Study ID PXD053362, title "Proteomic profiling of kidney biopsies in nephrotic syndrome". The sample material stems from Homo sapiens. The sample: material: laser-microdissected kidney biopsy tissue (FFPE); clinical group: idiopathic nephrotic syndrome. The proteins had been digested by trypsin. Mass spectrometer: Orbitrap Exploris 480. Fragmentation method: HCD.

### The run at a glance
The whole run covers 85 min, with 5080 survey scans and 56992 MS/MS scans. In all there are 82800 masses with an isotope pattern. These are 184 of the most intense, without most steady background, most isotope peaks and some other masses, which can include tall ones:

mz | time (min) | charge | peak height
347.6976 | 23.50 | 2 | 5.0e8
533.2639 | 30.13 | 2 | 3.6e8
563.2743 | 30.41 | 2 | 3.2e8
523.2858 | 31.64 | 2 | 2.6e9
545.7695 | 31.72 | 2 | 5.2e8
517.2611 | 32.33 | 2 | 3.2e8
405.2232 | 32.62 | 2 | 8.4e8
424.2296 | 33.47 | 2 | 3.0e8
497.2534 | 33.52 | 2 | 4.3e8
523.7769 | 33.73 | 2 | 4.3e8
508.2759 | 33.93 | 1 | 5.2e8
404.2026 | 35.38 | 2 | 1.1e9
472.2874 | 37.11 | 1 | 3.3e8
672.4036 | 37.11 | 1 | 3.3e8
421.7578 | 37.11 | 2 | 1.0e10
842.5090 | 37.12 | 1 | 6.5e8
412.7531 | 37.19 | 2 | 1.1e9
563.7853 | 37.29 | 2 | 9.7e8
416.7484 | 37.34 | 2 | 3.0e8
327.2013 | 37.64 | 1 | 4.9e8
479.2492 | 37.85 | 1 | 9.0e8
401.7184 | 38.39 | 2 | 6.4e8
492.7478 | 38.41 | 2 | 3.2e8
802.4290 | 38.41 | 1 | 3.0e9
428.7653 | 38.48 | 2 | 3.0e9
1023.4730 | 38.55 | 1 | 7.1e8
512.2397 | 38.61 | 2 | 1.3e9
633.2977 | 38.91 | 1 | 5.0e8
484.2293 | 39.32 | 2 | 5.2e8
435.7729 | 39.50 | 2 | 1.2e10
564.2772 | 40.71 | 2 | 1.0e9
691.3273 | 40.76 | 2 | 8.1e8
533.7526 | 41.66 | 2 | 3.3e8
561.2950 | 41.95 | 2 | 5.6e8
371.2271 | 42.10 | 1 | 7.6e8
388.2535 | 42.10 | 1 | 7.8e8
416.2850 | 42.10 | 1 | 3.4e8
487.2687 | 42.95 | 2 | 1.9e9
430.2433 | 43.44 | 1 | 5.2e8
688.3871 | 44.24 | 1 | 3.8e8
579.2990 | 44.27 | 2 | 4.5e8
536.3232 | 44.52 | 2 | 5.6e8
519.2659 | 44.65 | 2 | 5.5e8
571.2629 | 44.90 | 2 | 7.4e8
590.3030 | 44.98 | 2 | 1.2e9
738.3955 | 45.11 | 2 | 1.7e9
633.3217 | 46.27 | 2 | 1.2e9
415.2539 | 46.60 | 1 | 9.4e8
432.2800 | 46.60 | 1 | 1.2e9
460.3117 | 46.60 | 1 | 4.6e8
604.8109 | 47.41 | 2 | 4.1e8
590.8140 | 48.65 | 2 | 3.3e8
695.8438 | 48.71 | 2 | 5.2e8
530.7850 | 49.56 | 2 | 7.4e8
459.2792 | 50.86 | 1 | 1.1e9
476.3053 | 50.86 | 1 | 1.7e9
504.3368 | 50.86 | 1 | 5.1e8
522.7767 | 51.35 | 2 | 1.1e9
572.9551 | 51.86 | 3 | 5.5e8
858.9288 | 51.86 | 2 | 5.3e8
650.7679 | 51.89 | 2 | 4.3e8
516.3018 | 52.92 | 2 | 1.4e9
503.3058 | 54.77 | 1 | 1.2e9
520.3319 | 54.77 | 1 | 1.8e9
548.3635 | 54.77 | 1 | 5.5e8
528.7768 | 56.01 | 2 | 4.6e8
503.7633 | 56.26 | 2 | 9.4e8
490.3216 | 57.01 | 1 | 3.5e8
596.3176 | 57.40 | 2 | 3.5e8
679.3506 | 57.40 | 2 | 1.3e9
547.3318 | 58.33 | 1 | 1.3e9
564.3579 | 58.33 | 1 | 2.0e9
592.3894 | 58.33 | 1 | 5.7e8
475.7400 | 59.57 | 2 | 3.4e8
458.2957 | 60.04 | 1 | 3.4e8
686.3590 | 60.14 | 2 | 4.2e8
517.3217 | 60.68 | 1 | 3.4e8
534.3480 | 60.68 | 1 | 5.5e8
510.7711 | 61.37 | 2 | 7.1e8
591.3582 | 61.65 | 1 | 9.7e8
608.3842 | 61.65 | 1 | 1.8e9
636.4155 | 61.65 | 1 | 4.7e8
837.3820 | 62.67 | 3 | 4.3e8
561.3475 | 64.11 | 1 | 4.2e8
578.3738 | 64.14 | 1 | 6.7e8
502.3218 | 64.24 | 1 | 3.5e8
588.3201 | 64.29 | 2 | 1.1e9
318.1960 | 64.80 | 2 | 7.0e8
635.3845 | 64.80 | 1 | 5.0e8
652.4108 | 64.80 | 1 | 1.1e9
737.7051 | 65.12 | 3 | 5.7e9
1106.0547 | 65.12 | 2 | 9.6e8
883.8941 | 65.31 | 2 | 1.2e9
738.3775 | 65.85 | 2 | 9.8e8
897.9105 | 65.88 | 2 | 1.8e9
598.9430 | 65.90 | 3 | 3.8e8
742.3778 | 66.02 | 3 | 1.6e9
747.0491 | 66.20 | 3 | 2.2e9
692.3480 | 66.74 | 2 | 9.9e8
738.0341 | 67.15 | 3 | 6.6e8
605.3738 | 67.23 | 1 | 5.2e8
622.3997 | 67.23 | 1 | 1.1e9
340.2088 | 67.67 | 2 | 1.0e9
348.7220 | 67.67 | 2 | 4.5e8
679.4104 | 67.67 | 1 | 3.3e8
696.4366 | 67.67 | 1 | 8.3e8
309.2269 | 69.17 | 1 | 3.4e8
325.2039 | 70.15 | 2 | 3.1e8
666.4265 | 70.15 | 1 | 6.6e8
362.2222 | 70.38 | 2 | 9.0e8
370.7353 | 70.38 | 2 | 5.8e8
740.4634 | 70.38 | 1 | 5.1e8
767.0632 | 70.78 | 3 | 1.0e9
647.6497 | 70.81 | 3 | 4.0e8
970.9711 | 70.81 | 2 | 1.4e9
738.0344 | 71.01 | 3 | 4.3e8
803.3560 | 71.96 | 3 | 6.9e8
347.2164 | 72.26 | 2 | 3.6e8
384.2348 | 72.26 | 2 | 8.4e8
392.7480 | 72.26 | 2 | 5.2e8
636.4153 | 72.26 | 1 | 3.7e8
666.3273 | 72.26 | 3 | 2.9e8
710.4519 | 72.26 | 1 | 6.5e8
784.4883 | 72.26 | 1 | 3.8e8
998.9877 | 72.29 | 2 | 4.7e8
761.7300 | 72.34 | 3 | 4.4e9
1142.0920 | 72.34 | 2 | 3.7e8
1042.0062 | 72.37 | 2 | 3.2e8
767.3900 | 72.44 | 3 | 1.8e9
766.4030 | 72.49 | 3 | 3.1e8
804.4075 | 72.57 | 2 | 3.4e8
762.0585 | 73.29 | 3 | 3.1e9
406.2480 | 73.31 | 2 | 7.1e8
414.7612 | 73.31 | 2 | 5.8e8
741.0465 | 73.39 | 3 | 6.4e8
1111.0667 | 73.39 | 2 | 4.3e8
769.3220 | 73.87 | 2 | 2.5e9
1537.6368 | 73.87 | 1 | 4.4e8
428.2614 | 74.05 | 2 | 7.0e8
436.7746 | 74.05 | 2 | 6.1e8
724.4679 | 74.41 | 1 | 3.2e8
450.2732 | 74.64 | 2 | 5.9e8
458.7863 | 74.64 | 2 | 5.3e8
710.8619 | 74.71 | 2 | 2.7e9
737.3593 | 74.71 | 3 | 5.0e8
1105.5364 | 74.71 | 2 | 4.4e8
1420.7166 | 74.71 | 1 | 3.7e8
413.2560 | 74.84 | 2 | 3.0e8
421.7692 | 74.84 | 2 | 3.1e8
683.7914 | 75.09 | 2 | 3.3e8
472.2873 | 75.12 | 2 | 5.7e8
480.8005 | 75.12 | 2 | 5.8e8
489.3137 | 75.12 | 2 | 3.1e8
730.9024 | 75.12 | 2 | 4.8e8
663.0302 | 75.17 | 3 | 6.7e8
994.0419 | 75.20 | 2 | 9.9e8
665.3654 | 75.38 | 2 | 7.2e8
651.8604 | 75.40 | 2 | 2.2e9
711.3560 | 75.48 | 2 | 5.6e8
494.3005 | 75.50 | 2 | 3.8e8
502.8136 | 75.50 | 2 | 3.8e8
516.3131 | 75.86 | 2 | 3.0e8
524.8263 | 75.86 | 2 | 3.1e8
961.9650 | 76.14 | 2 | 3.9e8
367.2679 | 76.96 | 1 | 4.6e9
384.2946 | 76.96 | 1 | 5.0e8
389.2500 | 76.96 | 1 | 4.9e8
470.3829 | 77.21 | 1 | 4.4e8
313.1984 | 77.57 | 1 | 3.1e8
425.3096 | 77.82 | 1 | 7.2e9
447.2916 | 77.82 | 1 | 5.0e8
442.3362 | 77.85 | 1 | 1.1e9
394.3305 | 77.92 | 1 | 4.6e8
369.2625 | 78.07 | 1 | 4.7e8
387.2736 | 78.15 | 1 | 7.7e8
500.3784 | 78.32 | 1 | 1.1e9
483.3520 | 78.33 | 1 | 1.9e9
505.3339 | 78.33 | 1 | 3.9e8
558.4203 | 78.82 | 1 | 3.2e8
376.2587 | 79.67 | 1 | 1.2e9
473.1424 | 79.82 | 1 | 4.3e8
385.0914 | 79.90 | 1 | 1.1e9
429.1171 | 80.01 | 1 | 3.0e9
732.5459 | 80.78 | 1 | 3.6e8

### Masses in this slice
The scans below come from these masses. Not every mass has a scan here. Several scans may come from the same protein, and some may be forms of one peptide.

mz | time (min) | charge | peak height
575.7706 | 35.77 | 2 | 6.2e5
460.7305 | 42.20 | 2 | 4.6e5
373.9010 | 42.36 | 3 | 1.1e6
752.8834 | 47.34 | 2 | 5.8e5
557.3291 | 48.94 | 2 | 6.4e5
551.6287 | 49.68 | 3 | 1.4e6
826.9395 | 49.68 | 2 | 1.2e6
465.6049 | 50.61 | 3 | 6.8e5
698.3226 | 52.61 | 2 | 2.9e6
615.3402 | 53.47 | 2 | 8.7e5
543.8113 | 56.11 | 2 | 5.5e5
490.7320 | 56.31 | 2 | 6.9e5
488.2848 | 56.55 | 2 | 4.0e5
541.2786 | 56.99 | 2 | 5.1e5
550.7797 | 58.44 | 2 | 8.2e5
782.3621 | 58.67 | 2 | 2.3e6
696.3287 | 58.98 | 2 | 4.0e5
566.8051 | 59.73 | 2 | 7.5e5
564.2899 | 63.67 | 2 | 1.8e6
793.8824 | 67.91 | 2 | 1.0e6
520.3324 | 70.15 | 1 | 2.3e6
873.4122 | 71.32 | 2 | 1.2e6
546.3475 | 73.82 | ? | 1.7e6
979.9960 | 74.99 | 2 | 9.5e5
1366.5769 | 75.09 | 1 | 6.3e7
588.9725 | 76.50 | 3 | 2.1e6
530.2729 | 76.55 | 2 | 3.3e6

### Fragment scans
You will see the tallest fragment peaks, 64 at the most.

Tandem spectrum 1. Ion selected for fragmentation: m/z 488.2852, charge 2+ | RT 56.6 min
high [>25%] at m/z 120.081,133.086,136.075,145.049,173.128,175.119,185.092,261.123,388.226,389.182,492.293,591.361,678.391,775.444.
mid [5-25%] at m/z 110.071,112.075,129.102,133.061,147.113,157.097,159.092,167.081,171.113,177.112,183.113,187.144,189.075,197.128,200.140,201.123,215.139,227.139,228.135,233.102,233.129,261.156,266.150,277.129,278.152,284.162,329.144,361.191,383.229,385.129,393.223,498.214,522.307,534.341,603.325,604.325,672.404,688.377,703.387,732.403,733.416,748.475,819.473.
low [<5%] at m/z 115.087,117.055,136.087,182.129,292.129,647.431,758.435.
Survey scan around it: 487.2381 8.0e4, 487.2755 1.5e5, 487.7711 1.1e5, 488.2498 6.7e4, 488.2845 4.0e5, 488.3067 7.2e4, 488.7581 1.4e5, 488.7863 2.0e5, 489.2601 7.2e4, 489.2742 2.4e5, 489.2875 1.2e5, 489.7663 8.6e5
Leading candidate: SLPSVVFAR (prob. 99%)
From: UDP-glucuronosyltransferase 1A9 (UGT1A9, O60656) (or a close relative)
Ion assignments:
120.08: imm(F)
157.10: internal-PS-CO
167.08: internal-PS-H2O
173.13: a2
175.12: y1
183.11: b2-H2O
185.09: internal-PS
201.12: b2
266.15: internal-PSV-H2O
284.16: internal-PSV
383.23: internal-PSVV
388.23: y7++
393.22: y3
492.29: y4
591.36: y5
678.39: y6
775.44: y7

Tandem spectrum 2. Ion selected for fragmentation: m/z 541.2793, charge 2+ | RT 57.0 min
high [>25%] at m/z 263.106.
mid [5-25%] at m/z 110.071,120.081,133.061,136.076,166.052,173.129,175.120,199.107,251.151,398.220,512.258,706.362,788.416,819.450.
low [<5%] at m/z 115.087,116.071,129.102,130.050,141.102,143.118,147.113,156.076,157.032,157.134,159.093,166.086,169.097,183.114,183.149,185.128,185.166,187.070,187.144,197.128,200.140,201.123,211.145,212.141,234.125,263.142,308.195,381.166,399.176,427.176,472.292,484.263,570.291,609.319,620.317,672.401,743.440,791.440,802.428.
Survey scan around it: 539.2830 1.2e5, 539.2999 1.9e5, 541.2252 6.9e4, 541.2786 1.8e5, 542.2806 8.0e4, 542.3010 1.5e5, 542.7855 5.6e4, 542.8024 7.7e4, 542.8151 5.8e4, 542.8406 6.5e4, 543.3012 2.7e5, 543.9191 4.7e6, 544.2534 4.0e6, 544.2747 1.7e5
Leading candidate: IHFNPPLPM[+15.9949] (prob. 95%)
From: Amine oxidase [flavin-containing] B (MAOB, P27338)
Ion assignments:
110.07: imm(H)
120.08: imm(F)
166.05: y1
183.15: internal-PL-CO
199.11: y2-CH4SO
211.15: internal-PL
251.15: b2
263.11: y2
308.20: internal-PPL
398.22: b3
399.18: internal-HFN
484.26: a4
512.26: b4
570.29: y5
609.32: b5
706.36: b6
802.43: b7-NH3
819.45: b7

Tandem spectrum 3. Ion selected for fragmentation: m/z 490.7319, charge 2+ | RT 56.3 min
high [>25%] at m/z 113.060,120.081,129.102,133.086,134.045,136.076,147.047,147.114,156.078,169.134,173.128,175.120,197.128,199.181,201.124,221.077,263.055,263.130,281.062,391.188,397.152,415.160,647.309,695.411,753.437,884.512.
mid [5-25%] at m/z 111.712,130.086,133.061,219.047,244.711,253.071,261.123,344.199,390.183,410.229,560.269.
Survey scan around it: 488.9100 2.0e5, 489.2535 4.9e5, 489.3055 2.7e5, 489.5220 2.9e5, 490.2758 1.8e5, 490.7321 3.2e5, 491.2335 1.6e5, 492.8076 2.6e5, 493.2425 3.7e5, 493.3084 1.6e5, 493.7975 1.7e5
Leading candidate: PVFSESLSD (prob. 99%)
From: Mitochondrial import inner membrane translocase subunit Tim8 A (TIMM8A, O60220)
Ion assignments:
120.08: imm(F)
134.05: y1
169.13: a2
197.13: b2
221.08: y2
344.20: b3
560.27: b5
647.31: b6

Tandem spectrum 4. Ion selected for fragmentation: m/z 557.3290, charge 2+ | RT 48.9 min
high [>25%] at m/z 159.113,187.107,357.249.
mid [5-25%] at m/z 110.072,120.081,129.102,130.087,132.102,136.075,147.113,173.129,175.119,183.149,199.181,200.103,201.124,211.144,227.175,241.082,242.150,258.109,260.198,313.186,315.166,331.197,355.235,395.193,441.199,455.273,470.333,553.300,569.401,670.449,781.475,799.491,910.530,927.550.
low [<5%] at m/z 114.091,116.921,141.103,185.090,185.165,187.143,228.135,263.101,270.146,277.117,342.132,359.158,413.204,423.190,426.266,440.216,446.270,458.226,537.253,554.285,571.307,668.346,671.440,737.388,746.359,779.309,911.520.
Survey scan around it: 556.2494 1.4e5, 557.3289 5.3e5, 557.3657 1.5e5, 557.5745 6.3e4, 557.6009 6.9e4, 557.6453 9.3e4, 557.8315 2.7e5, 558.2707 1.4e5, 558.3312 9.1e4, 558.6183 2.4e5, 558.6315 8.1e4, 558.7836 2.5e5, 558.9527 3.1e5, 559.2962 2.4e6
Leading candidate: SVQETVLPIK (prob. 99%)
From: Methyl-CpG-binding protein 2 (MECP2, P51608)
Ion assignments:
129.10: y1-H2O
130.09: y1-NH3
147.11: y1
159.11: a2
173.13: internal-TV-CO
183.15: internal-LP-CO
187.11: b2
201.12: internal-TV
211.14: internal-LP
228.14: internal-VQ
258.11: internal-QE
260.20: y2
315.17: b3
357.25: y3
359.16: internal-QET
455.27: y8-H2O++
458.23: internal-VQET
470.33: y4
569.40: y5
670.45: y6
781.48: y7-H2O
799.49: y7
910.53: y8-NH3
927.55: y8

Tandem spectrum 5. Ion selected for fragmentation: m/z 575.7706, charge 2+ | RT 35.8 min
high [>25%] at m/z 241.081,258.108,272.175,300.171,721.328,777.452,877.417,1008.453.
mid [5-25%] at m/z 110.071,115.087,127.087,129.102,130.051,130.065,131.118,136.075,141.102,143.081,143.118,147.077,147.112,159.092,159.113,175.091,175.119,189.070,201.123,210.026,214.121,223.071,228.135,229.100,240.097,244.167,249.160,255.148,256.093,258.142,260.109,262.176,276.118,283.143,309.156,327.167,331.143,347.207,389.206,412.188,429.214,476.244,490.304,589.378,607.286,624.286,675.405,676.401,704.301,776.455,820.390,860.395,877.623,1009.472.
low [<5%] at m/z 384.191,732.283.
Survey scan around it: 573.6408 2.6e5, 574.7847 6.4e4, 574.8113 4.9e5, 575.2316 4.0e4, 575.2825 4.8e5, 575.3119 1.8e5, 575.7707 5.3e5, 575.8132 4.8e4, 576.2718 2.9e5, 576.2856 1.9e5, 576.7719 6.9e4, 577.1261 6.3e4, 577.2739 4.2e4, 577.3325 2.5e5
Leading candidate: AAMGVNMETAR (prob. 99%)
From: V-type proton ATPase subunit B, brain isoform (ATP6V1B2, P21281) (or a close relative)
Ion assignments:
115.09: a2
143.08: b2
175.12: y1
331.14: b4
347.21: y3
476.24: y4
607.29: y5
704.30: y6-NH3
721.33: y6
820.39: y7
860.40: y8-NH3
877.42: y8
1008.45: y9

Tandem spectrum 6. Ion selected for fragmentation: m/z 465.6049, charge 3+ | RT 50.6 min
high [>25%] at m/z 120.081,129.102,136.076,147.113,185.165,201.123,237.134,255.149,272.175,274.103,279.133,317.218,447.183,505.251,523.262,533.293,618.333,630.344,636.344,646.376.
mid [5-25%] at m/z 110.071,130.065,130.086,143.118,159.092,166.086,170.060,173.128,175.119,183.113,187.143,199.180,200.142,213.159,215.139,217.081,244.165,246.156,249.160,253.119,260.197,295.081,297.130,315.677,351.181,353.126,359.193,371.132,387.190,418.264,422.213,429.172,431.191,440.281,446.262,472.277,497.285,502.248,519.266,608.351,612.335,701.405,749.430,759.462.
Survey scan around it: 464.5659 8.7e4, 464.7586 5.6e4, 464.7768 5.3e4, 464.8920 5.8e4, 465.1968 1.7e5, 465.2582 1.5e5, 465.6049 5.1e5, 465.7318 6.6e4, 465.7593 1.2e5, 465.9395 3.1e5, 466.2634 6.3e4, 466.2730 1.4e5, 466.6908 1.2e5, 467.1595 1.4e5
Leading candidate: VHNATLILSEGLK (prob. 99%)
From: Glycine dehydrogenase (decarboxylating), mitochondrial (GLDC, P23378)
Ion assignments:
110.07: imm(H)
129.10: y1-H2O
130.09: y1-NH3
147.11: y1
237.13: b2
260.20: y2
274.10: internal-SEG
317.22: y3
351.18: b3
387.19: internal-LSEG
422.21: b4
446.26: y4
505.25: b5-H2O
523.26: b5
533.29: y5
608.35: a6
618.33: b6-H2O
636.34: b6
646.38: y6
749.43: b7
759.46: y7

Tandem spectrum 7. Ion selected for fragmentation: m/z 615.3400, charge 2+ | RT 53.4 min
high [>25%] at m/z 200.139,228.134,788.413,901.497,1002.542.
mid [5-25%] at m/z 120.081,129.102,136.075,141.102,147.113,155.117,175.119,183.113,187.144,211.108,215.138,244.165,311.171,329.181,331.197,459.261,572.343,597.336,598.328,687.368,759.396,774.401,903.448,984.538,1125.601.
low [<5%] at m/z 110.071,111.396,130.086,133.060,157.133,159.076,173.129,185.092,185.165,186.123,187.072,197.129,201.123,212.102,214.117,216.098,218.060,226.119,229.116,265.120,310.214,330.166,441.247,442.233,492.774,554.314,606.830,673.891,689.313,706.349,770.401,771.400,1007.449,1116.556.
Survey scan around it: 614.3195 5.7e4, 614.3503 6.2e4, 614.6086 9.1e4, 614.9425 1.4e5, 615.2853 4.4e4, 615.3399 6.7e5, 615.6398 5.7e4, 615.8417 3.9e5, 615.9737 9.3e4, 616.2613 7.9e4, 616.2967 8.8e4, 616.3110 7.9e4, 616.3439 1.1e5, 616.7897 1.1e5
Leading candidate: NLTLTDLQSPK (prob. 99%)
From: 2-Hydroxyacid oxidase 2 (HAO2, Q9NYQ3)
Ion assignments:
129.10: y1-H2O
130.09: y1-NH3
147.11: y1
185.09: internal-SP
187.14: internal-LT-CO
197.13: internal-LT-H2O
200.14: a2
201.12: internal-DL-CO
211.11: b2-NH3
215.14: internal-LT
216.10: internal-QS
228.13: b2
229.12: internal-DL
244.17: y2
311.17: b3-H2O
329.18: b3
330.17: internal-LTD
331.20: y3
441.25: y4-H2O
442.23: y4-NH3
459.26: y4
492.77: y9-H2O++
572.34: y5
606.83: parent-NH3++
687.37: y6
770.40: y7-H2O
788.41: y7
901.50: y8
984.54: y9-H2O
1002.54: y9

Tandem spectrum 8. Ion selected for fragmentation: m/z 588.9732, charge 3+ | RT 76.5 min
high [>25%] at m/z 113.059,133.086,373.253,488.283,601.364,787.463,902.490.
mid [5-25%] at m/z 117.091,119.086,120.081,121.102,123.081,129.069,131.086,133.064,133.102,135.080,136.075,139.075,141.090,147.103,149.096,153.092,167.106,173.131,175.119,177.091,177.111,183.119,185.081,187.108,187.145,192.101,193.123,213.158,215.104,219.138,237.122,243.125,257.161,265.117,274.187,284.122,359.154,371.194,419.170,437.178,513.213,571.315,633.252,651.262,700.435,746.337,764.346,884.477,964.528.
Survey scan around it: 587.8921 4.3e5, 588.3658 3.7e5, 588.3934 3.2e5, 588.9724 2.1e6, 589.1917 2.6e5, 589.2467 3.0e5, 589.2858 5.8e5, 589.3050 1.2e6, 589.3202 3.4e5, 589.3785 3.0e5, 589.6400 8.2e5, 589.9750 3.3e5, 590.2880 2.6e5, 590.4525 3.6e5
Leading candidate: YTEGAELVDSVLDVVR (prob. 99%)
From: Tubulin beta-4B chain (TUBB4B, P68371) (or a close relative)
Ion assignments:
136.08: imm(Y)
175.12: y1
187.11: internal-SV
213.16: internal-LV
215.10: internal-VD
237.12: a2
257.16: y2-NH3
265.12: b2
274.19: y2
359.15: internal-TEGA
371.19: internal-GAEL
373.25: y3
488.28: y4
601.36: y5
633.25: b6-H2O
651.26: b6
700.44: y6
746.34: b7-H2O
764.35: b7
787.46: y7
884.48: y8-H2O
902.49: y8

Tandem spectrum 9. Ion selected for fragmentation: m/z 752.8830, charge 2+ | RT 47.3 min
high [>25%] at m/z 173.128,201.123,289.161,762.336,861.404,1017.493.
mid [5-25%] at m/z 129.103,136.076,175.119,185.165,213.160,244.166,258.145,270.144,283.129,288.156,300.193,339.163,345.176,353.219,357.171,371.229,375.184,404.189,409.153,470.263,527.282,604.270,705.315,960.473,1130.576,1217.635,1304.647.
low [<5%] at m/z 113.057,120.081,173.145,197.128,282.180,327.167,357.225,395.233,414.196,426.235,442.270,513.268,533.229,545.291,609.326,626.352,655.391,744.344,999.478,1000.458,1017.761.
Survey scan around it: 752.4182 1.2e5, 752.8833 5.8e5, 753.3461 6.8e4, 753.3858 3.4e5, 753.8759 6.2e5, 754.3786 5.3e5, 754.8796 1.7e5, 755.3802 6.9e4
Leading candidate: SISSIGVVGTAEDNR (prob. 99%)
From: D-dopachrome decarboxylase (DDT, P30046) (or a close relative)
Ion assignments:
173.13: a2
175.12: y1
201.12: b2
258.15: internal-SIG
270.14: b3-H2O
288.16: b3
289.16: y2
345.18: internal-SSIG
375.18: b4
404.19: y3
470.26: b5-H2O
527.28: b6-H2O
533.23: y4
545.29: b6
604.27: y5
626.35: b7-H2O
705.32: y6
762.34: y7
861.40: y8
960.47: y9
999.48: y10-H2O
1000.46: y10-NH3
1017.49: y10
1130.58: y11
1304.65: y13

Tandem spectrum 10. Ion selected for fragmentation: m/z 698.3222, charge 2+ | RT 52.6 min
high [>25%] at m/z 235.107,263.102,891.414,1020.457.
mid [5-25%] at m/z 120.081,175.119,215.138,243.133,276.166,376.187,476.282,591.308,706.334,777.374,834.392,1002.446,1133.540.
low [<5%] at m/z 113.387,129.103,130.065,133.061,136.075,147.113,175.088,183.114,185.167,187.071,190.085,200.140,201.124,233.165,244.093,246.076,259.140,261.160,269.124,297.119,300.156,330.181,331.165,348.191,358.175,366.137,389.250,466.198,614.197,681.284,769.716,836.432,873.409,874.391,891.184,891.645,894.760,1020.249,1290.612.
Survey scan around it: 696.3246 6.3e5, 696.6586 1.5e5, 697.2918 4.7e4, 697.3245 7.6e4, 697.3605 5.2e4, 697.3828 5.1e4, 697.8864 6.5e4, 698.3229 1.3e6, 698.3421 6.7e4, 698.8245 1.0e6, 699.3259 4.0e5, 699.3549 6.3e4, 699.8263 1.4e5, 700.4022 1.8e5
Leading candidate: DFIEGGADDSITR (prob. 99%)
From: 2-Hydroxyacid oxidase 2 (HAO2, Q9NYQ3)
Ion assignments:
120.08: imm(F)
175.12: y1
183.11: internal-SI-H2O
187.07: internal-EG
201.12: internal-SI
215.14: internal-IT
233.17: internal-FI-CO
235.11: a2
243.13: internal-IE
244.09: internal-EGG
259.14: y2-NH3
261.16: internal-FI
263.10: b2
276.17: y2
300.16: internal-IEG
348.19: a3
358.18: b3-H2O
376.19: b3
389.25: y3
476.28: y4
591.31: y5
706.33: y6
777.37: y7
834.39: y8
873.41: y9-H2O
874.39: y9-NH3
891.41: y9
1002.45: y10-H2O
1020.46: y10
1133.54: y11

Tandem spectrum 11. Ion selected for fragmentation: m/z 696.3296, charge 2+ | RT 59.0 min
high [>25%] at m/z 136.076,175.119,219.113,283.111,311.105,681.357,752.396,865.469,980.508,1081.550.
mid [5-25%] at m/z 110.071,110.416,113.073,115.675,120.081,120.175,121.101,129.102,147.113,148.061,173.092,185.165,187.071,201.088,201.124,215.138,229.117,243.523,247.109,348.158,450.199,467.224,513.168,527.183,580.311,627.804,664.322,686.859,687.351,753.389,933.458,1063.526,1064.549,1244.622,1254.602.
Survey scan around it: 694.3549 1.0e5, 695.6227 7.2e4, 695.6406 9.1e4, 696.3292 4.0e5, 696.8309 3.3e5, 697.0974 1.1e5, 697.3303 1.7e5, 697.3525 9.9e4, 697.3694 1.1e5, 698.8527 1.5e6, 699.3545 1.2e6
Leading candidate: M[+15.9949]YTDLATIYER (prob. 99%)
From: V-type proton ATPase subunit B, brain isoform (ATP6V1B2, P21281) (or a close relative)
Ion assignments:
136.08: imm(Y)
173.09: internal-AT
175.12: y1
201.12: internal-DL-CO
215.14: internal-TI
229.12: internal-DL
247.11: b2-CH4SO
283.11: a2
311.11: b2
348.16: b3-CH4SO
450.20: y3-NH3
467.22: y3
527.18: b4
580.31: y4
664.32: y5-NH3
681.36: y5
752.40: y6
865.47: y7
980.51: y8
1063.53: y9-H2O
1081.55: y9
1244.62: y10

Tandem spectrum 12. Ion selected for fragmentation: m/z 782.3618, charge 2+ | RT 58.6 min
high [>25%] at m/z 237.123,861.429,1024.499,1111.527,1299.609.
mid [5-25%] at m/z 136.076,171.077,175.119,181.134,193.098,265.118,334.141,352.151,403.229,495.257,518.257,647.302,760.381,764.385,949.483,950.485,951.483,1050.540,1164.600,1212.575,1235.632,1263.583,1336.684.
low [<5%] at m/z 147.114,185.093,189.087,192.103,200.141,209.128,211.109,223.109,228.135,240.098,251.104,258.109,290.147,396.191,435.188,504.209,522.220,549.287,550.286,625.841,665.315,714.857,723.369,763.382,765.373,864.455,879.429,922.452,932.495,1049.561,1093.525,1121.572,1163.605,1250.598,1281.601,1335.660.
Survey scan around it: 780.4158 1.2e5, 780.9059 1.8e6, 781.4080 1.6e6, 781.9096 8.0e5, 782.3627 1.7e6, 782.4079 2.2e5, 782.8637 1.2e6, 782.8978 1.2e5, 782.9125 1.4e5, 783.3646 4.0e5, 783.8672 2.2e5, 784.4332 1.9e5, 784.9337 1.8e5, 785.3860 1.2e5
Leading candidate: TYSTSYTLEDLDR (prob. 99%)
From: UDP-glucuronosyltransferase 1A9 (UGT1A9, O60656) (or a close relative)
Ion assignments:
136.08: imm(Y)
171.08: internal-ST-H2O
175.12: y1
189.09: internal-ST
223.11: internal-YS-CO
237.12: a2
251.10: internal-YS
265.12: b2
290.15: y2
334.14: b3-H2O
352.15: b3
403.23: y3
435.19: b4-H2O
518.26: y4
522.22: b5-H2O
647.30: y5
760.38: y6
861.43: y7
1024.50: y8
1093.53: y9-H2O
1111.53: y9
1212.58: y10
1281.60: y11-H2O
1299.61: y11

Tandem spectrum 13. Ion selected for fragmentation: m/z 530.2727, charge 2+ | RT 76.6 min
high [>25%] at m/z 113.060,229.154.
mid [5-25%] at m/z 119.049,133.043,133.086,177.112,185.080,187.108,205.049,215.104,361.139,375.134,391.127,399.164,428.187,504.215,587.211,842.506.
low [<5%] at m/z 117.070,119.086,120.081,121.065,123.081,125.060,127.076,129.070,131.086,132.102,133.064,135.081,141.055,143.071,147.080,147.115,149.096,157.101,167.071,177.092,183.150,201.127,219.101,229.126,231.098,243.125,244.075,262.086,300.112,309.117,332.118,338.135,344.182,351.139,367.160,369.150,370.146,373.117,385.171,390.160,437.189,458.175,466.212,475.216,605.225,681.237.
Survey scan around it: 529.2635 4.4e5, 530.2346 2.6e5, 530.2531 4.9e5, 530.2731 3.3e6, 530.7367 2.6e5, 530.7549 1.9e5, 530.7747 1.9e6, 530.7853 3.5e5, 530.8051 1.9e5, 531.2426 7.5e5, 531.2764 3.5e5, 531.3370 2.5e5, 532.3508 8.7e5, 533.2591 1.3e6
Leading candidate: DVC[+57.0215]TELLPL (prob. 98%)
From: Carbonyl reductase [NADPH] 1 (CBR1, P16152)
Ion assignments:
132.10: y1
133.04: imm(C(cam))
187.11: a2
215.10: b2
229.15: y2
344.18: internal-TEL
373.12: internal-C[+57.0215]TE-H2O
375.13: b3
391.13: internal-C[+57.0215]TE
458.18: b4-H2O
504.22: internal-C[+57.0215]TEL
587.21: b5-H2O
605.23: b5

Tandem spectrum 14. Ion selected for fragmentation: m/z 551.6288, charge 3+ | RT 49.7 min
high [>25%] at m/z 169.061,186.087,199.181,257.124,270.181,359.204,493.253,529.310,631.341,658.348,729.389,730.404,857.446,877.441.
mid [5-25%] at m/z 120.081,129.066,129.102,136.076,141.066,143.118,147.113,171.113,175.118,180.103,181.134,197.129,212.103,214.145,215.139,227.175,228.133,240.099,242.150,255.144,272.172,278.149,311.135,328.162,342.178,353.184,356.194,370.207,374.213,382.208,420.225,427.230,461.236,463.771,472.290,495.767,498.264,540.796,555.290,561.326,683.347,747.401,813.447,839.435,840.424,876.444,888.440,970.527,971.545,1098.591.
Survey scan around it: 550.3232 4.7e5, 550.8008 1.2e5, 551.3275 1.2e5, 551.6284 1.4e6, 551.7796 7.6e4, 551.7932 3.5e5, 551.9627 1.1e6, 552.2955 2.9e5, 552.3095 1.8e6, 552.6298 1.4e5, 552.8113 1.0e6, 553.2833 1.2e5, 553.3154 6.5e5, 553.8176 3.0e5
Leading candidate: GQAAVQQLQAEGLSPR (prob. 99%)
From: Carbonyl reductase [NADPH] 1 (CBR1, P16152) (or a close relative)
Ion assignments:
143.12: internal-AV-CO
169.06: b2-NH3
171.11: internal-AV
175.12: y1
180.10: y3++
186.09: b2
228.13: y4-NH3++
240.10: b3-NH3
242.15: internal-QL
255.14: y2-NH3
257.12: b3
272.17: y2
311.14: b4-NH3
328.16: b4
342.18: y3-NH3
356.19: y7-H2O++
359.20: y3
370.21: internal-QQL
420.23: y8-H2O++
427.23: b5
472.29: y4
498.26: internal-QQLQ
529.31: y5
540.80: y10-H2O++
555.29: b6
658.35: y6
683.35: b7
729.39: y7
839.44: y8-H2O
840.42: y8-NH3
857.45: y8
970.53: y9
1098.59: y10

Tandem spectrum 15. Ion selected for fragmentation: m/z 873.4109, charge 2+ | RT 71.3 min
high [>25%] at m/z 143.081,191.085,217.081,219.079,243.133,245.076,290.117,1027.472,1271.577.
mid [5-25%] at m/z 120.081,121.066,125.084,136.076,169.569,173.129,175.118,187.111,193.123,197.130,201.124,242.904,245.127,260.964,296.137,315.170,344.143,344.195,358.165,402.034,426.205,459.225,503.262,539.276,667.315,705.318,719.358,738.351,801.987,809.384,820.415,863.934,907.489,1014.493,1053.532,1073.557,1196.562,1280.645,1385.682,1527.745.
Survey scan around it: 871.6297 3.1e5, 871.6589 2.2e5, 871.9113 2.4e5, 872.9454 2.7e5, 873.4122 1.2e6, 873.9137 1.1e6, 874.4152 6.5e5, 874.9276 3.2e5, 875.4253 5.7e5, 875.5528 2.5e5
Leading candidate: SMAASGNLGHTPFVDEL (prob. 90%)
From: Cytochrome b-c1 complex subunit 2, mitochondrial (UQCRC2, P22695)
Ion assignments:
120.08: imm(F)
143.08: internal-AA
191.09: a2
217.08: internal-DE-CO
219.08: b2
243.13: y2-H2O
245.08: internal-DE
245.13: internal-PF
290.12: b3
296.14: internal-GHT
344.14: internal-VDE
344.20: internal-PFV
358.17: y3-H2O
459.23: internal-PFVD
719.36: y6
820.42: y7
1014.49: y9
1027.47: b11
1271.58: b13
1280.65: y12-H2O
1385.68: y13
1527.75: y15

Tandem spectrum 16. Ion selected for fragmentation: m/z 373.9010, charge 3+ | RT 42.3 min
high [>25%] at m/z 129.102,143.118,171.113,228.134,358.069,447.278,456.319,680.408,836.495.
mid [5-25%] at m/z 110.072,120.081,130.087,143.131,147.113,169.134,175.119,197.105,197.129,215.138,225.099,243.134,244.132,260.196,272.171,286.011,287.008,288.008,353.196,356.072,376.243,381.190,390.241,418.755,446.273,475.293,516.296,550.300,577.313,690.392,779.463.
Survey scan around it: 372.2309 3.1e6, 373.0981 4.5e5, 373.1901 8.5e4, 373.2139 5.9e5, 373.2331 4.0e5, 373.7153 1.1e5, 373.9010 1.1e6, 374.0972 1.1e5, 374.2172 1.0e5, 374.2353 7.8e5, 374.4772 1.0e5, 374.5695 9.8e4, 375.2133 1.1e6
Leading candidate: IGLGVSHPVLK (prob. 99%)
From: Cytochrome b-c1 complex subunit 2, mitochondrial (UQCRC2, P22695)
Ion assignments:
110.07: imm(H)
129.10: y1-H2O
130.09: y1-NH3
143.12: a2
147.11: y1
169.13: internal-PV-CO
171.11: b2
197.13: internal-PV
225.10: internal-SH
228.13: internal-GLG
260.20: y2
381.19: internal-GVSH
390.24: y7++
418.76: y8++
456.32: y4
475.29: y9++
680.41: y6
779.46: y7
836.50: y8

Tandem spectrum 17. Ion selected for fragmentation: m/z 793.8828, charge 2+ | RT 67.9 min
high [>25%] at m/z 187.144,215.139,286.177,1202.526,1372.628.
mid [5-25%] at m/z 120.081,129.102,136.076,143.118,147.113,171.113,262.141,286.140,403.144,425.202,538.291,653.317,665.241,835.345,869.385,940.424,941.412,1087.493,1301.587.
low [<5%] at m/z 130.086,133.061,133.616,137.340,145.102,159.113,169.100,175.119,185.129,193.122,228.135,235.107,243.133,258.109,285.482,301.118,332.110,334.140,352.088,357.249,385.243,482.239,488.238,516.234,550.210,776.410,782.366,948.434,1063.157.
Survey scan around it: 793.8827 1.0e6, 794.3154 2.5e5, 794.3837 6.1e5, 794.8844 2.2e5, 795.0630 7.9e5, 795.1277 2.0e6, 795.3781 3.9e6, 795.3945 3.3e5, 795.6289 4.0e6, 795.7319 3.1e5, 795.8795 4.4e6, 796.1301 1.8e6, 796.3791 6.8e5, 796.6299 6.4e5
Leading candidate: TIAVDFASEDIYDK (prob. 99%)
From: Very-long-chain 3-oxoacyl-CoA reductase (HSD17B12, Q53GQ0)
Ion assignments:
120.08: imm(F)
129.10: y1-H2O
130.09: y1-NH3
136.08: imm(Y)
143.12: internal-AV-CO
147.11: y1
171.11: internal-AV
185.13: internal-IA
187.14: a2
215.14: b2
262.14: y2
286.14: internal-AVD
286.18: b3
332.11: internal-SED
334.14: internal-DFA
357.25: a4
385.24: b4
403.14: internal-ASED
425.20: y3
538.29: y4
653.32: y5
782.37: y6
869.39: y7
940.42: y8
1087.49: y9
1202.53: y10
1301.59: y11
1372.63: y12

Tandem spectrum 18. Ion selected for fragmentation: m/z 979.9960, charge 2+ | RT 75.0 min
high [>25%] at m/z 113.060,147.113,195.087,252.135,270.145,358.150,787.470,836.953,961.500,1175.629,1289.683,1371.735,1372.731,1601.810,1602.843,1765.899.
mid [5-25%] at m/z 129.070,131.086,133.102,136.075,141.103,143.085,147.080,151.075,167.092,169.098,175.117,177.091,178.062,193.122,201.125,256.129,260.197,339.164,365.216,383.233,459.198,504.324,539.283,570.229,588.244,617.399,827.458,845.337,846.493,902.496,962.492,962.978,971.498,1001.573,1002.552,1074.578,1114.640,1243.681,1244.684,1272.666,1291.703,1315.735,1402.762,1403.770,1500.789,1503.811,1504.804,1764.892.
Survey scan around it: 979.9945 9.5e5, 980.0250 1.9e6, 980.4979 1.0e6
Compared with scan 8, the neutral mass is about 194.08 Da heavier. Recurring here: that scan's y1, y7 and y8. Shifted by that mass: that scan's b2 to 459.20 (b4 here), b6 to 845.34 (b8 here).
Leading candidate: GHYTEGAELVDSVLDVVR (prob. 99%)
From: Tubulin beta-4B chain (TUBB4B, P68371) (or a close relative)
Ion assignments:
136.08: imm(Y)
167.09: a2
175.12: y1
195.09: b2
358.15: b3
459.20: b4
570.23: b5-H2O
588.24: b5
787.47: y7
845.34: b8
902.50: y8
971.50: parent-NH3++
1001.57: y9
1114.64: y10
1243.68: y11
1371.74: y13
1372.73: y13 iso1
1500.79: y14
1601.81: y15
1764.89: y16
1765.90: y16 iso1

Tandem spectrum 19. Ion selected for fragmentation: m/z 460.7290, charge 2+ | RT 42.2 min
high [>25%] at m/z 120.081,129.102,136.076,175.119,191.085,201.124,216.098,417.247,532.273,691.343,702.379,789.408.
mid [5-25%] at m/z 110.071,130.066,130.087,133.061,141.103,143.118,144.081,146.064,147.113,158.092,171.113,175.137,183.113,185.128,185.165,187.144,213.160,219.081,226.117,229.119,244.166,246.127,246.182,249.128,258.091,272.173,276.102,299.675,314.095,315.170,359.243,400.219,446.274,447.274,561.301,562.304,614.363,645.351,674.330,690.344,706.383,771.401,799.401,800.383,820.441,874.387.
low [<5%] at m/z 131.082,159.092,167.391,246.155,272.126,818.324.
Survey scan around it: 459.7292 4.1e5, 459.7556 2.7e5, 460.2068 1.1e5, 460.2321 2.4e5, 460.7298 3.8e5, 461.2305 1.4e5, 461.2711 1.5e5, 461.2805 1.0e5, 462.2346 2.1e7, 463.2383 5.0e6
Leading candidate: MSGLDLER (prob. 99%)
From: Isovaleryl-CoA dehydrogenase, mitochondrial (IVD, P26440)
Ion assignments:
158.09: y1-NH3
175.12: y1
191.09: a2
219.08: b2
258.09: b3-H2O
276.10: b3
400.22: y3-NH3
417.25: y3
532.27: y4
645.35: y5
702.38: y6
771.40: y7-H2O
789.41: y7

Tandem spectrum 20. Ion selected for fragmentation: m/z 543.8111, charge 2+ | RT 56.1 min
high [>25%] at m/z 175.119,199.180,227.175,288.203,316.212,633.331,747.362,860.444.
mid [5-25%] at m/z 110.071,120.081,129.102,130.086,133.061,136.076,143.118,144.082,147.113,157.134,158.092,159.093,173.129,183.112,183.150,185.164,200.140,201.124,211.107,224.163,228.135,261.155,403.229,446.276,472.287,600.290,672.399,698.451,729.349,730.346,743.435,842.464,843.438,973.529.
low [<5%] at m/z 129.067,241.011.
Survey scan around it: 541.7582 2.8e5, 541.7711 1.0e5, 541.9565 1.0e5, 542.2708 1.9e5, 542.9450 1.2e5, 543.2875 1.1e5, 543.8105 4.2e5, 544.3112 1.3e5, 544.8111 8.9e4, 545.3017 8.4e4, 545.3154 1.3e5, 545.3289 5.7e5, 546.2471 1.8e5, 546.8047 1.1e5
Leading candidate: LLLNTEDLR (prob. 99%)
From: Ribokinase (RBKS, Q9H477)
Ion assignments:
158.09: y1-NH3
175.12: y1
199.18: a2
200.14: internal-LN-CO
227.18: b2
228.14: internal-LN
288.20: y2
403.23: y3
729.35: y6-H2O
747.36: y6
860.44: y7
973.53: y8

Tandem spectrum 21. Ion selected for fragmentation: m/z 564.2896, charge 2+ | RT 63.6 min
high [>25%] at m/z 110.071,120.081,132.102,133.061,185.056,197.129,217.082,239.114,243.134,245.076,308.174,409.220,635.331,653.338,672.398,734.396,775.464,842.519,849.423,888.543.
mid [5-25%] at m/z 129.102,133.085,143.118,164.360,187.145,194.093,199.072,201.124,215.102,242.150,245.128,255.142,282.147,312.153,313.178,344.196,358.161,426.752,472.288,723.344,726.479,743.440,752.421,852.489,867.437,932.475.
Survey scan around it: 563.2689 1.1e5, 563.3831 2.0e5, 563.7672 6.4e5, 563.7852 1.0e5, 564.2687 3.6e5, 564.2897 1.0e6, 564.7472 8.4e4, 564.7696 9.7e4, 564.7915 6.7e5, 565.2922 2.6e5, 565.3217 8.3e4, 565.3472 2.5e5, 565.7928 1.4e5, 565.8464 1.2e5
Leading candidate: LGHTPFVDEL (prob. 99%)
From: Cytochrome b-c1 complex subunit 2, mitochondrial (UQCRC2, P22695)
Ion assignments:
110.07: imm(H)
120.08: imm(F)
132.10: y1
143.12: a2
215.10: internal-VD
217.08: internal-DE-CO
239.11: internal-HT
243.13: y2-H2O
245.08: internal-DE
245.13: internal-PF
308.17: b3
344.20: internal-PFV
358.16: y3-H2O
409.22: b4
635.33: b6-H2O
653.34: b6
734.40: b7-H2O
752.42: b7
849.42: b8-H2O
867.44: b8

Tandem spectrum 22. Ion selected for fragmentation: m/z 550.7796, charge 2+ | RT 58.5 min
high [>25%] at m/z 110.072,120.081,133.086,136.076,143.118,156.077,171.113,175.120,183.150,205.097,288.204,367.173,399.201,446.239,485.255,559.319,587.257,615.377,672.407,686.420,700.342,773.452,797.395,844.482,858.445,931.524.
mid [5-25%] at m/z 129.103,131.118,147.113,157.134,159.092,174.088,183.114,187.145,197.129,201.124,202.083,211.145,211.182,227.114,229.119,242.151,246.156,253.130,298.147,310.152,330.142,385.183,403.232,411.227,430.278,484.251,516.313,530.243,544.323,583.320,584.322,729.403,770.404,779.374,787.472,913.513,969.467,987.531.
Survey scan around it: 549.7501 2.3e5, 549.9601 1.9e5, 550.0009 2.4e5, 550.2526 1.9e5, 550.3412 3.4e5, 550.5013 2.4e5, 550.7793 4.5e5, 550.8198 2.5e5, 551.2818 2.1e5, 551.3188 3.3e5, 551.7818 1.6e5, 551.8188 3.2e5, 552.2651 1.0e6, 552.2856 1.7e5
Leading candidate: FGVPLGYGGPH (prob. 99%)
From: Glycine dehydrogenase (decarboxylating), mitochondrial (GLDC, P23378)
Ion assignments:
110.07: imm(H)
120.08: imm(F)
136.08: imm(Y)
156.08: y1
205.10: b2
253.13: y2
310.15: y3
367.17: y4
399.20: y8++
587.26: y6
700.34: y7
797.40: y8

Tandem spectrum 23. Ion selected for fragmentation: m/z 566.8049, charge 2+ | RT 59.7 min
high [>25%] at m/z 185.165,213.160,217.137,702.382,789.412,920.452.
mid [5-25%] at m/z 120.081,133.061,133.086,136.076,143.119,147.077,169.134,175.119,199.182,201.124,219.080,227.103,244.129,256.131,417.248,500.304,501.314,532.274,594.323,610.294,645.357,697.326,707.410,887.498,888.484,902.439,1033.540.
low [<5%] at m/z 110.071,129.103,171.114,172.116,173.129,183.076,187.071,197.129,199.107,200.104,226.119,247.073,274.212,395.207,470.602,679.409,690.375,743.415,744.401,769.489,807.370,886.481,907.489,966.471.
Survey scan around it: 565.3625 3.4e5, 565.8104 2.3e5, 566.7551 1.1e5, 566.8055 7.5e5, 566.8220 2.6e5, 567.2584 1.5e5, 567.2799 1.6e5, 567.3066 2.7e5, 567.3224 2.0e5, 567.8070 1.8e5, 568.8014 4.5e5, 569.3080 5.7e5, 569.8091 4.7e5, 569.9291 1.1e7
Against scan 19, the neutral mass is about 212.15 Da heavier. The peaks in common include scan 19's y1, y3, y4, y5, y6 and y7.
Leading candidate: VLMSGLDLER (prob. 99%)
From: Isovaleryl-CoA dehydrogenase, mitochondrial (IVD, P26440)
Ion assignments:
143.12: internal-GL-CO
171.11: internal-GL
175.12: y1
185.17: a2
213.16: b2
219.08: internal-MS
395.21: y7++
417.25: y3
532.27: y4
645.36: y5
702.38: y6
789.41: y7
902.44: y8-H2O
920.45: y8
1033.54: y9

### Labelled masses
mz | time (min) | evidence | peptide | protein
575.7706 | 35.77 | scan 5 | AAMGVNMETAR | ATP6V1B2 (or a close relative)
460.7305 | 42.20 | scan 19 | MSGLDLER | IVD
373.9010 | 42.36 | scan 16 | IGLGVSHPVLK | UQCRC2
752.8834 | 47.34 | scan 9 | SISSIGVVGTAEDNR | DDT (or a close relative)
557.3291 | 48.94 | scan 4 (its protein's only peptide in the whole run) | SVQETVLPIK | MECP2 (rests on one peptide)
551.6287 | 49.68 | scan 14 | GQAAVQQLQAEGLSPR | CBR1 (or a close relative)
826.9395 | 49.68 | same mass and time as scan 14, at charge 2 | GQAAVQQLQAEGLSPR | CBR1 (or a close relative)
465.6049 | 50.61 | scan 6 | VHNATLILSEGLK | GLDC
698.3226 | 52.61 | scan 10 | DFIEGGADDSITR | HAO2
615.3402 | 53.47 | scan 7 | NLTLTDLQSPK | HAO2
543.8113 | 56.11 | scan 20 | LLLNTEDLR | RBKS
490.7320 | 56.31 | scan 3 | PVFSESLSD | TIMM8A
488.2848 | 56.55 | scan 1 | SLPSVVFAR | UGT1A9 (or a close relative)
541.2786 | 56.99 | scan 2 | IHFNPPLPM[+15.9949] | MAOB
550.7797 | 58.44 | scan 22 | FGVPLGYGGPH | GLDC
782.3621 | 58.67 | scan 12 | TYSTSYTLEDLDR | UGT1A9 (or a close relative)
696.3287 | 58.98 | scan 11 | M[+15.9949]YTDLATIYER | ATP6V1B2 (or a close relative)
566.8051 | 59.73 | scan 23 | VLMSGLDLER | IVD
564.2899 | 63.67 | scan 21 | LGHTPFVDEL | UQCRC2
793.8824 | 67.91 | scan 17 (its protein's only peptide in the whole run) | TIAVDFASEDIYDK | HSD17B12 (rests on one peptide)
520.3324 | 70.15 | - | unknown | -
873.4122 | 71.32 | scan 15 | SMAASGNLGHTPFVDEL | UQCRC2
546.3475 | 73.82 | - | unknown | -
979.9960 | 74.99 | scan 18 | GHYTEGAELVDSVLDVVR | TUBB4B (or a close relative)
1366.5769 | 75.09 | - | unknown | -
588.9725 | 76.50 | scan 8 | YTEGAELVDSVLDVVR | TUBB4B (or a close relative)
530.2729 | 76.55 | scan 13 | DVC[+57.0215]TELLPL | CBR1

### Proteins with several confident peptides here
- Scans 1 and 12: 2 peptides of UDP-glucuronosyltransferase 1A9 (UGT1A9, O60656). These scans cover residues 76-88 and 162-170 of its 530 residues. Each could also come from a close relative.
- Scans 5 and 11: 2 peptides of V-type proton ATPase subunit B, brain isoform (ATP6V1B2, P21281). These scans cover residues 232-242 and 327-337 of its 511 residues. Each could also come from a close relative.
- Scans 6 and 22: 2 peptides of Glycine dehydrogenase (decarboxylating), mitochondrial (GLDC, P23378). These scans cover residues 320-330 and 411-423 of its 1020 residues.
- Scans 7 and 10: 2 peptides of 2-Hydroxyacid oxidase 2 (HAO2, Q9NYQ3). These scans cover residues 23-35 and 176-186 of its 351 residues.
- Scans 8 and 18: 2 peptides of Tubulin beta-4B chain (TUBB4B, P68371). These scans cover residues 104-121 of its 445 residues. Each could also come from a close relative.
- Scans 13 and 14: 2 peptides of Carbonyl reductase [NADPH] 1 (CBR1, P16152). These scans cover residues 43-58 and 120-128 of its 277 residues. 1 of the peptides could also come from a close relative.
- Scans 15, 16 and 21: 3 peptides of Cytochrome b-c1 complex subunit 2, mitochondrial (UQCRC2, P22695). These scans cover residues 221-231 and 437-453 of its 453 residues.
- Scans 19 and 23: 2 peptides of Isovaleryl-CoA dehydrogenase, mitochondrial (IVD, P26440). These scans cover residues 278-287 of its 426 residues.